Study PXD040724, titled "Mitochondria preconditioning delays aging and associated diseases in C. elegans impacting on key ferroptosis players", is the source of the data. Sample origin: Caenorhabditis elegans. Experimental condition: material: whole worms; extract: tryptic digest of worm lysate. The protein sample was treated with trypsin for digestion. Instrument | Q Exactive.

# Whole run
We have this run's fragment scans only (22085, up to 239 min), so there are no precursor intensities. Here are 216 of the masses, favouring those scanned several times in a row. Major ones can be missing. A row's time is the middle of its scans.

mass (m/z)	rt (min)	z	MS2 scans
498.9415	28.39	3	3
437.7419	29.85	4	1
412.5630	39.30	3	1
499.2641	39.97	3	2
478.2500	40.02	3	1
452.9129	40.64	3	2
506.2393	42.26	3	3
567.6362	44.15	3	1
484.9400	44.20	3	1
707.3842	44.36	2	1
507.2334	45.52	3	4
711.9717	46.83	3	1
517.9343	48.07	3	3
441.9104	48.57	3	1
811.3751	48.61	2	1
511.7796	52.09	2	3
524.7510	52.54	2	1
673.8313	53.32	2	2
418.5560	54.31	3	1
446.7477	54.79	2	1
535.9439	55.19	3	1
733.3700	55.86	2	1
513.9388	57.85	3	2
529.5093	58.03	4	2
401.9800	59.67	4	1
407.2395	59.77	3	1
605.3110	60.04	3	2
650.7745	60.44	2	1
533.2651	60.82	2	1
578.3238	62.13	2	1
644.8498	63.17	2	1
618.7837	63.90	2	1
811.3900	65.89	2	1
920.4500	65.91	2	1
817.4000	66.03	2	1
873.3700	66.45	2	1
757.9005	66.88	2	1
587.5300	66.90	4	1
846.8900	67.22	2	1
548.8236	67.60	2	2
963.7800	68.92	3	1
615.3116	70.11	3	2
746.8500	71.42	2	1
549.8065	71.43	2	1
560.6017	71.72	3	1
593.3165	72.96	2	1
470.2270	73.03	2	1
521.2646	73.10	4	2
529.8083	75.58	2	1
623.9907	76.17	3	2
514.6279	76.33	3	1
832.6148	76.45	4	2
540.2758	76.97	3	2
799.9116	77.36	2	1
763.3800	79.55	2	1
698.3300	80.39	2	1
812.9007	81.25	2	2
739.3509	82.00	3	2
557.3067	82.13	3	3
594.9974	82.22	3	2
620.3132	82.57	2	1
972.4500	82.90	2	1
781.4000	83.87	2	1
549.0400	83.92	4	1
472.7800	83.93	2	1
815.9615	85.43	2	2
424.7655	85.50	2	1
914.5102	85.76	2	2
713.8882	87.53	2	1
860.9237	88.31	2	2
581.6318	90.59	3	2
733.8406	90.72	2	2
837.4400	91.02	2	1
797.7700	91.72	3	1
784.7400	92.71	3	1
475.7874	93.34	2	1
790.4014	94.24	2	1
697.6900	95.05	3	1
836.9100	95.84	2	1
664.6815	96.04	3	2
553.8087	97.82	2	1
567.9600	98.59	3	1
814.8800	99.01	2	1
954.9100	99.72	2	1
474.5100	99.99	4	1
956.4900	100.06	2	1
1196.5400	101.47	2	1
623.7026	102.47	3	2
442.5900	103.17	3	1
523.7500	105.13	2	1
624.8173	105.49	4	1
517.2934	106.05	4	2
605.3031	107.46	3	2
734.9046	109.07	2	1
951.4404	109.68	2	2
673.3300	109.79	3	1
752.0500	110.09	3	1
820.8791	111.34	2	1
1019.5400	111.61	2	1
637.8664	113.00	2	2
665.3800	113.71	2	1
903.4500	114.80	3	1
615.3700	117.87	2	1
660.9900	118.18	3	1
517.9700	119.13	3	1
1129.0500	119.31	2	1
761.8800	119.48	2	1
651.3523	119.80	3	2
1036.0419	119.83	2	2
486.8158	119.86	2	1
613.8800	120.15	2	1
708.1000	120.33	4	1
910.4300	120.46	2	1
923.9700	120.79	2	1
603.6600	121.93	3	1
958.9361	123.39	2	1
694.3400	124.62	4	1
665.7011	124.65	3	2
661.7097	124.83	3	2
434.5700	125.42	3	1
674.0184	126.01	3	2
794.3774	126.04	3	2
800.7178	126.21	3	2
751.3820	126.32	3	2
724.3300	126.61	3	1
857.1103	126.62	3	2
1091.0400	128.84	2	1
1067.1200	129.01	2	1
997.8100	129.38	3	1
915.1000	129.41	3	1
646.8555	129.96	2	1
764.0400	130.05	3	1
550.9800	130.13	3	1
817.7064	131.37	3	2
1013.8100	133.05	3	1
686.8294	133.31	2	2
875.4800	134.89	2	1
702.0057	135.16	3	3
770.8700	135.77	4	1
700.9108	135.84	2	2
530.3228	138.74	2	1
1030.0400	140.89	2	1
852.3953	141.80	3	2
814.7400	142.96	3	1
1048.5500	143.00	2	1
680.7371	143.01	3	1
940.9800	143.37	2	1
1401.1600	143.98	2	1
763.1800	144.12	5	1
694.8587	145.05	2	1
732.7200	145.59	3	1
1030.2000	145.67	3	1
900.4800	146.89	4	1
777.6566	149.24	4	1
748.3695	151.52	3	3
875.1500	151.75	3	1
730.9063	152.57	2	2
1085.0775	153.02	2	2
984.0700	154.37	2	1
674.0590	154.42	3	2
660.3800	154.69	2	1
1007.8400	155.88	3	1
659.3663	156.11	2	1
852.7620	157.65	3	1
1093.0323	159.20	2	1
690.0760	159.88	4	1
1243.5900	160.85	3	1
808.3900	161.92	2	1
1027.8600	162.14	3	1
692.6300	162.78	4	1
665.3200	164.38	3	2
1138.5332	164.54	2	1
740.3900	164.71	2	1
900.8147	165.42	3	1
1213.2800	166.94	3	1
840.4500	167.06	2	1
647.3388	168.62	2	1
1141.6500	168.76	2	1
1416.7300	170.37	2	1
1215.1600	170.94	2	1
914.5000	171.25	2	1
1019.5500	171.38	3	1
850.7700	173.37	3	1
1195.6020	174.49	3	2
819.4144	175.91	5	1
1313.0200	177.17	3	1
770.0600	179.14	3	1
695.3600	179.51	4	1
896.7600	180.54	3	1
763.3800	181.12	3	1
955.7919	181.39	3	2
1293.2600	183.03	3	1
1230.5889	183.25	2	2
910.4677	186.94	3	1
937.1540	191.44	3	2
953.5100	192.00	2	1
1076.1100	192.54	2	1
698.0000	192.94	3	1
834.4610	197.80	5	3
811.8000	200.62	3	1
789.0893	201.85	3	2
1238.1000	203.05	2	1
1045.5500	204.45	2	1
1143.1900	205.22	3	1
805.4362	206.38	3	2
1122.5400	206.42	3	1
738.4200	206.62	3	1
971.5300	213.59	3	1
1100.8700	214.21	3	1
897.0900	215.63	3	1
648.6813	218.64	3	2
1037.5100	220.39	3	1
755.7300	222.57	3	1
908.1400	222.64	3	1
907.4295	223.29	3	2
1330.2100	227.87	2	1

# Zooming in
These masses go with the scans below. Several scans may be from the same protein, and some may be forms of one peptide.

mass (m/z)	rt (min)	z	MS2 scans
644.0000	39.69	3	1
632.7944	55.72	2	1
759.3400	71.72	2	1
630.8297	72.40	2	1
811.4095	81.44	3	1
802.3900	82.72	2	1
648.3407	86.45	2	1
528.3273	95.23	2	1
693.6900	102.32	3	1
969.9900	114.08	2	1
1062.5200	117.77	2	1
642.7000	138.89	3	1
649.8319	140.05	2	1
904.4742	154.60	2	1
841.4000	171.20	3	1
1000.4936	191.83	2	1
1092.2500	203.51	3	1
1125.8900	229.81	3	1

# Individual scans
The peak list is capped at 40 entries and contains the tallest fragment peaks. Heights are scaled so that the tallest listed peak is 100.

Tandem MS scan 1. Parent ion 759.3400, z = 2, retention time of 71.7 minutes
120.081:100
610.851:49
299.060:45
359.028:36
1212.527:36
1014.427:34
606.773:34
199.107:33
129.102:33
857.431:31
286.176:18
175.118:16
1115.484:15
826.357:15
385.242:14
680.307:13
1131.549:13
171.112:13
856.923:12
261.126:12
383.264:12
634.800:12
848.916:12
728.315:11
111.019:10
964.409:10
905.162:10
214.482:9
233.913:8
Matched peaks: none made
Interpretation: no reliable match

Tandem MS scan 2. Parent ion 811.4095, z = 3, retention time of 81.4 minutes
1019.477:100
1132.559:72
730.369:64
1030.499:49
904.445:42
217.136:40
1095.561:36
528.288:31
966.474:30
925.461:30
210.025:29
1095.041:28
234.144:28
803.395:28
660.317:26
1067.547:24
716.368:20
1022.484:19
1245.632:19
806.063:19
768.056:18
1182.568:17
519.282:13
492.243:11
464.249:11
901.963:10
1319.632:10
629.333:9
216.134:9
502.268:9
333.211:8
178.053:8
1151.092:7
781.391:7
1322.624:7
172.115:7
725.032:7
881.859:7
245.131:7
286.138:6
Matched peaks:
y2-H2O: 216.13
a2: 217.14
y2: 234.14
b2: 245.13
VGE internal: 286.14
y3: 333.21
b8-NH3^2+: 492.24
b4: 502.27
y5: 519.28
y12^2+: 660.32
y9: 925.46
y18^2+: 1030.50
y20^2+: 1151.09
y11: 1182.57
y12: 1319.63
Interpretation: MLKEELQQLHEQGSYVGEVSK, near certain
Source protein: 26S proteasome regulatory subunit 8 (rpt-6, Q9XTT9)

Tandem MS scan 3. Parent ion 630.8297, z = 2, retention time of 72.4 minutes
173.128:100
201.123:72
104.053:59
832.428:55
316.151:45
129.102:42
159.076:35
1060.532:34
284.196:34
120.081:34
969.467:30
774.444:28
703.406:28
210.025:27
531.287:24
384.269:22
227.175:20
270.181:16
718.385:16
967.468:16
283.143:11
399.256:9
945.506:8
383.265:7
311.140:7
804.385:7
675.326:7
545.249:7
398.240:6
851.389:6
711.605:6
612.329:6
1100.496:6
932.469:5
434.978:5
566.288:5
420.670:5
Matched peaks:
a2: 173.13
b2: 201.12
b3: 316.15
y7: 718.39
y8: 832.43
y9: 945.51
y10: 1060.53
Interpretation: SIDINSLNTGAR, very likely
Source protein: 26S proteasome regulatory subunit 8 (rpt-6, Q9XTT9)

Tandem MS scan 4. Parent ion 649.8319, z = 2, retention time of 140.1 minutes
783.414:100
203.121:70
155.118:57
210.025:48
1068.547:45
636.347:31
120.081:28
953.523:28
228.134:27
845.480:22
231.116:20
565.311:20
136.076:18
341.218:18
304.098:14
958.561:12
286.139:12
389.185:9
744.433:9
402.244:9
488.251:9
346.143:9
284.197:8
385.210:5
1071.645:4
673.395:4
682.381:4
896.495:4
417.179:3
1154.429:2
Matched peaks:
F immonium: 120.08
Y immonium: 136.08
a2: 203.12
LN internal: 228.13
b2: 231.12
DGI internal: 286.14
MDG internal: 304.10
b3: 346.14
y3: 402.24
MDGI internal: 417.18
y4: 565.31
y5: 636.35
y6: 783.41
y7: 896.50
y8: 953.52
y9: 1068.55
Interpretation: VMDGIFAYLNR, near certain
Source protein: Cullin-1 (cul-1, Q17389)

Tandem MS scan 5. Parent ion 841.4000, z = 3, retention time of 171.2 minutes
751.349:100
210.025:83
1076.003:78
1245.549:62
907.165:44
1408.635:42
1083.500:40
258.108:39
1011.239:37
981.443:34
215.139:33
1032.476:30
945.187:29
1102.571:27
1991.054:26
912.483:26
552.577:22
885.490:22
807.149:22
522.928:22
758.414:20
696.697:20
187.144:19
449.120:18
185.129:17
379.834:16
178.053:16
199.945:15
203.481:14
Matched peaks:
b3: 258.11
y5: 751.35
y7: 981.44
y16^2+: 1032.48
y17^2+: 1076.00
y9: 1245.55
Interpretation: GAELSGEDLLKYYTTEWENFR at M+1, very likely
Source protein: Cullin-1 (cul-1, Q17389)

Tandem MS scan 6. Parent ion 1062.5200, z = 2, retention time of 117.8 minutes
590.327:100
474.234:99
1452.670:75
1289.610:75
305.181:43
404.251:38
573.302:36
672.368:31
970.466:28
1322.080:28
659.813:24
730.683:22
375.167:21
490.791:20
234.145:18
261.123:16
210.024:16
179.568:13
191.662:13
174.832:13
Matched peaks:
y2: 234.15
PY internal: 261.12
y3: 305.18
PYN internal: 375.17
y4: 404.25
b4: 474.23
b5: 573.30
y5: 590.33
b6: 672.37
y11: 1289.61
y12: 1452.67
Interpretation: VPYNVVYDQDNNIWVASK, very likely
Source protein: Uncharacterized protein C45G9.5 (C45G9.5, Q09278)

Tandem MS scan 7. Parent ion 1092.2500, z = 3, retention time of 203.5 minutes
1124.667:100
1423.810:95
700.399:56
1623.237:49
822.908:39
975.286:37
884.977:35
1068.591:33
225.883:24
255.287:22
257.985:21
Matched peaks:
y6: 700.40
y10: 1124.67
y13: 1423.81
Interpretation: SVEFNVLVLSSGSWPTFPTTPITLPQQLSK at M+1, toss-up; alternatively SVEFN[+0.9840]VLVLSSGSWPTFPTTPITLPQQLSK, long shot
Either deamidation, or the instrument picked a heavier isotope.
Source protein: Cullin-1 (cul-1, Q17389), if the peptide is right

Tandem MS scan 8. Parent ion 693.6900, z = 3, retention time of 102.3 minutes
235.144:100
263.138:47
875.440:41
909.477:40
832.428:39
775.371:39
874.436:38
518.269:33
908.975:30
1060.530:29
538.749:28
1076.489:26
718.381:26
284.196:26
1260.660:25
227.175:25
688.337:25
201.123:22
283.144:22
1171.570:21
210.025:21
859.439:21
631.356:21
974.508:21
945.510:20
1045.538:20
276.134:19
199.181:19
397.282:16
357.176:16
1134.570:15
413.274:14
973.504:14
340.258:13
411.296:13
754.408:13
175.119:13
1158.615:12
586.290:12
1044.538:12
Compared with scan 3, the neutral mass is about 818.40 Da heavier. Shared peaks include scan 3's y7, y8, y9 and y10. Shifted by that mass: scan 3's b3 to 1134.57 (b10 here).
Matched peaks:
y1: 175.12
SI internal: 201.12
a2: 235.14
b2: 263.14
y5: 518.27
y6: 631.36
y7: 718.38
y8: 832.43
y16^2+: 859.44
y17^2+: 908.98
y17^2+ iso1: 909.48
y9: 945.51
y10: 1060.53
b10: 1134.57
y12: 1260.66
Interpretation: YVVDVDKSIDINSLNTGAR, very likely
Source protein: 26S proteasome regulatory subunit 8 (rpt-6, Q9XTT9)
Likely also present: LLLAVVSGAAAQDR [z=2] - b2 227.18, b3 340.26, b4 411.30, y7 688.34, y8 775.37, y9 874.44, y10 973.50, y11 1044.54

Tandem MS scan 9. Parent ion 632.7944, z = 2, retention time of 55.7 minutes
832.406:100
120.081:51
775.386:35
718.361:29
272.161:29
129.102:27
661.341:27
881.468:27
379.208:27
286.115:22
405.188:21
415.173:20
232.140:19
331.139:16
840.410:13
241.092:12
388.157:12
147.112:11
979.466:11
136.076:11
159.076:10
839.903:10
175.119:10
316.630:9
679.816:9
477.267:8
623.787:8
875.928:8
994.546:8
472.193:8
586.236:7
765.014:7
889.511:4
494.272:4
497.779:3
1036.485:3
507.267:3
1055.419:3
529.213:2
Matched peaks:
F immonium: 120.08
y1: 175.12
y2: 232.14
b5: 286.12
y3: 379.21
b6-H2O: 415.17
b7-H2O: 472.19
y4: 507.27
b8-H2O: 529.21
b9-H2O: 586.24
p-H2O^2+: 623.79
y6: 661.34
y7: 718.36
y8: 775.39
y9: 832.41
y10: 979.47
y11: 1036.49
Interpretation: GGGGGFGGGPGQFGR, near certain
Source protein: FIP (Fungus-Induced Protein) Related (fipr-21, Q20277)

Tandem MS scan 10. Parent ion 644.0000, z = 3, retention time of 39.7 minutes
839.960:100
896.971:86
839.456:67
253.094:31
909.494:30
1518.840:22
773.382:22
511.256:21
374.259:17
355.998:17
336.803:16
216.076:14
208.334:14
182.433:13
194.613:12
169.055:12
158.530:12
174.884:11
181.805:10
Matched peaks:
b2: 253.09
b9^2+: 511.26
y15^2+: 839.46
y15^2+ iso1: 839.96
y16^2+: 896.97
y8: 909.49
Interpretation: HDSVTPIRDPPLQQGNR, toss-up
Source protein: Late endosomal/lysosomal adaptor and MAPK and MTOR activator 1 (CELE_Y45G5AL.1, Q8WTM0), if the peptide is right

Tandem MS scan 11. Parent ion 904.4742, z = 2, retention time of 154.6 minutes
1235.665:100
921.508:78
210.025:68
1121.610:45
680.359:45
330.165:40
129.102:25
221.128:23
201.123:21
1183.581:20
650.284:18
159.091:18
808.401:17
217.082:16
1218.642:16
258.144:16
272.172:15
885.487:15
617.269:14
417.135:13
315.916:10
Matched peaks:
y1-H2O: 129.10
b2: 201.12
TD internal: 217.08
y2-NH3: 258.14
y5: 680.36
y7: 921.51
y9: 1121.61
y10-NH3: 1218.64
y10: 1235.67
Interpretation: LSTDGVNTVLQYLEQK, very likely
Source protein: Vacuolar protein-sorting-associated protein 25 (vps-25, Q9U354)

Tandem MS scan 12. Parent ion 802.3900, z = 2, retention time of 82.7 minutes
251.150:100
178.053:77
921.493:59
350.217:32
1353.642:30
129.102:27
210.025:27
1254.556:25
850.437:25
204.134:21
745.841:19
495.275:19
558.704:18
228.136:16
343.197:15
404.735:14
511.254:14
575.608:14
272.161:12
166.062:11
Matched peaks:
y1-H2O: 129.10
y2: 204.13
AVG internal: 228.14
b2: 251.15
b3: 350.22
y13^2+: 745.84
y11: 1254.56
y12: 1353.64
Interpretation: IHVTQEDFEMAVGK, very likely
Source protein: 26S proteasome regulatory subunit 8 (rpt-6, Q9XTT9)

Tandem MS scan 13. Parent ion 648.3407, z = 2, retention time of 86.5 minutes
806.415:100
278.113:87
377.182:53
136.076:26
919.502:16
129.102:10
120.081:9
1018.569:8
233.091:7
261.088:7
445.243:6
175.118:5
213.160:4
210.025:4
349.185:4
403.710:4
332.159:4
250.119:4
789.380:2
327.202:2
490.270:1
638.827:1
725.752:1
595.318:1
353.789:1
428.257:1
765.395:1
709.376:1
Matched peaks:
Y immonium: 136.08
y1: 175.12
VI internal: 213.16
a2: 250.12
b2-NH3: 261.09
b2: 278.11
NVI internal: 327.20
a3: 349.19
b3: 377.18
y7^2+: 403.71
b4: 490.27
y5: 595.32
y7-NH3: 789.38
y7: 806.42
y8: 919.50
y9: 1018.57
Interpretation: YNVIPNSGYLR, near certain
Source protein: Signal peptidase complex subunit 3 (spcs-3, P34525)

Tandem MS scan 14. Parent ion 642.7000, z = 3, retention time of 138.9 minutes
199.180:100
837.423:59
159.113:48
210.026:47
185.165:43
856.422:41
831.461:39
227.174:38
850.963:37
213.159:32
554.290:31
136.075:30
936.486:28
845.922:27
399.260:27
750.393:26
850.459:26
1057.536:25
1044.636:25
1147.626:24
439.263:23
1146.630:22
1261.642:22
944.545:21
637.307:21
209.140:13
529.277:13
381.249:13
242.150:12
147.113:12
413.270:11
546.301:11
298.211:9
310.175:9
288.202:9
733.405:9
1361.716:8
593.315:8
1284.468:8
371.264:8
Matched peaks:
y1: 147.11
a2: 199.18
b2: 227.17
b8^2+: 439.26
PNKVD internal: 554.29
y5: 637.31
y6: 750.39
y7: 837.42
y15^2+: 850.46
y15^2+ iso1: 850.96
y8: 936.49
y10: 1146.63
y10 iso1: 1147.63
y11: 1261.64
Interpretation: LLPNKVDPLVSLMMVEK, near certain
Source protein: 26S proteasome regulatory subunit 8 (rpt-6, Q9XTT9)

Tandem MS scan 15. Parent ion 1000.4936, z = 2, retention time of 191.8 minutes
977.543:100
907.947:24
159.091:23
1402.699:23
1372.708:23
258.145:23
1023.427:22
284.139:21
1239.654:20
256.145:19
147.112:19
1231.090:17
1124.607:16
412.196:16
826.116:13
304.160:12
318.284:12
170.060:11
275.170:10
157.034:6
Matched peaks:
y1: 147.11
W immonium: 159.09
a2: 256.15
y2-NH3: 258.15
y2: 275.17
b2: 284.14
PWQ internal: 412.20
y8: 977.54
b7: 1023.43
y9: 1124.61
y11: 1402.70
Interpretation: WPWQYDFPPFFTIQK, near certain
Source protein: Vacuolar protein-sorting-associated protein 25 (vps-25, Q9U354)

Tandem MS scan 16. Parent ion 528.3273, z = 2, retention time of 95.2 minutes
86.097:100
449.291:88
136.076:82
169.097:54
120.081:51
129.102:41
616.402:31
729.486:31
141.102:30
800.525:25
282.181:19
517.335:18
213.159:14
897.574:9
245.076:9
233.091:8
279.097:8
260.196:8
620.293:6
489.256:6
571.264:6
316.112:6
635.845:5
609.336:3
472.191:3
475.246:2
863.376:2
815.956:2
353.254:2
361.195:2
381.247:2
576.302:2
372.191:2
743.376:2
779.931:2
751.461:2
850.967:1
Matched peaks:
L/I immonium: 86.10
y1-H2O: 129.10
AP-CO internal: 141.10
AP internal: 169.10
IV internal: 213.16
y2: 260.20
PAI internal: 282.18
PAIV internal: 381.25
y9^2+: 449.29
y5: 517.34
y6: 616.40
y7: 729.49
y8: 800.53
y9: 897.57
Interpretation: SAPAIVGSLIK, near certain
Source protein: Cullin-1 (cul-1, Q17389)

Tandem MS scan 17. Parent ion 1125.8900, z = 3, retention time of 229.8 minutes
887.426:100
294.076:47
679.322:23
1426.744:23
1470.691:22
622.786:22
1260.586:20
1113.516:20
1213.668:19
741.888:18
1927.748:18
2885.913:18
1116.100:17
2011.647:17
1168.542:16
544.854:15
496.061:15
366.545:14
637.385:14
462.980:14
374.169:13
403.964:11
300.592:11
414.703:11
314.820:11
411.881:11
Matched peaks:
y2: 294.08
PEF internal: 374.17
b12^2+: 679.32
b8: 887.43
b10: 1113.52
b11: 1260.59
Interpretation: YTHAATEIPEFPIPPDVALELLM[+15.9949]AANFLDC[+57.0215] at M+1, toss-up; alternatively YTHAATEIPEFPIPPDVALELLM[+15.9949]AAN[+0.9840]FLDC[+57.0215], long shot
Either deamidation, or the instrument picked a heavier isotope.
Source protein: Elongin-C (elc-1, Q9BKS1), if the peptide is right

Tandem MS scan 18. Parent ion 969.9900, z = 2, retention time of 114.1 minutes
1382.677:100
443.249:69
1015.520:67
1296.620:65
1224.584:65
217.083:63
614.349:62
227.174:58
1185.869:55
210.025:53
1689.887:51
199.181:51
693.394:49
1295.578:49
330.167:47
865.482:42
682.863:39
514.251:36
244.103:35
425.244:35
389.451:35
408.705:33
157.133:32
Matched peaks:
a2: 199.18
b2: 227.17
ISE internal: 330.17
b4-H2O: 425.24
b4: 443.25
y6: 693.39
y11: 1224.58
Interpretation: LISELSASDEAEANFITK at M+1, toss-up
Source protein: Cullin-1 (cul-1, Q17389), if the peptide is right

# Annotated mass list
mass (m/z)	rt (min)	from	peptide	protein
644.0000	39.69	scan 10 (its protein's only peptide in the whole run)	HDSVTPIRDPPLQQGNR (uncertain)	Late endosomal/lysosomal adaptor and MAPK and MTOR activator 1 (Q8WTM0), if the peptide is right (rests on one peptide)
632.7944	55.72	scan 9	GGGGGFGGGPGQFGR	fipr-21
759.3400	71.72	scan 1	unknown	-
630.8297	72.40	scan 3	SIDINSLNTGAR	rpt-6
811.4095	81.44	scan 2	MLKEELQQLHEQGSYVGEVSK	rpt-6
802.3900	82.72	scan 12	IHVTQEDFEMAVGK	rpt-6
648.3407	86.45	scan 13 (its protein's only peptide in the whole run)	YNVIPNSGYLR	spcs-3 (rests on one peptide)
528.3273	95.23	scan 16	SAPAIVGSLIK	cul-1
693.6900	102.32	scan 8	YVVDVDKSIDINSLNTGAR	rpt-6
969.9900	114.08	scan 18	LISELSASDEAEANFITK at M+1 (uncertain)	cul-1, if the peptide is right
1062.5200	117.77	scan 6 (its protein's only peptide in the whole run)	VPYNVVYDQDNNIWVASK	C45G9.5 (rests on one peptide)
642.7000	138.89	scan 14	LLPNKVDPLVSLMMVEK	rpt-6
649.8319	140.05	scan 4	VMDGIFAYLNR	cul-1
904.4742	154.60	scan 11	LSTDGVNTVLQYLEQK	vps-25
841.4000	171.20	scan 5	GAELSGEDLLKYYTTEWENFR at M+1	cul-1
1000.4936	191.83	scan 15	WPWQYDFPPFFTIQK	vps-25
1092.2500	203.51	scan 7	SVEFNVLVLSSGSWPTFPTTPITLPQQLSK at M+1 (only a guess)	cul-1, if the peptide is right
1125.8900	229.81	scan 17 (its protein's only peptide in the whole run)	YTHAATEIPEFPIPPDVALELLM[+15.9949]AANFLDC[+57.0215] at M+1 (uncertain)	elc-1, if the peptide is right (rests on one peptide)

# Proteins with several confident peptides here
- Scans 2, 3, 8, 12 and 14: 5 peptides of 26S proteasome regulatory subunit 8 (rpt-6, Q9XTT9). These scans cover residues 68-88, 105-123, 136-152 and 386-399 of its 416 residues.
- Scans 4, 5 and 16: 3 peptides of Cullin-1 (cul-1, Q17389). These scans cover residues 103-123, 128-138 and 640-650 of its 780 residues. Scans 7 and 18 may belong here too.
- Scans 11 and 15: 2 peptides of Vacuolar protein-sorting-associated protein 25 (vps-25, Q9U354). These scans cover residues 13-27 and 75-90 of its 183 residues.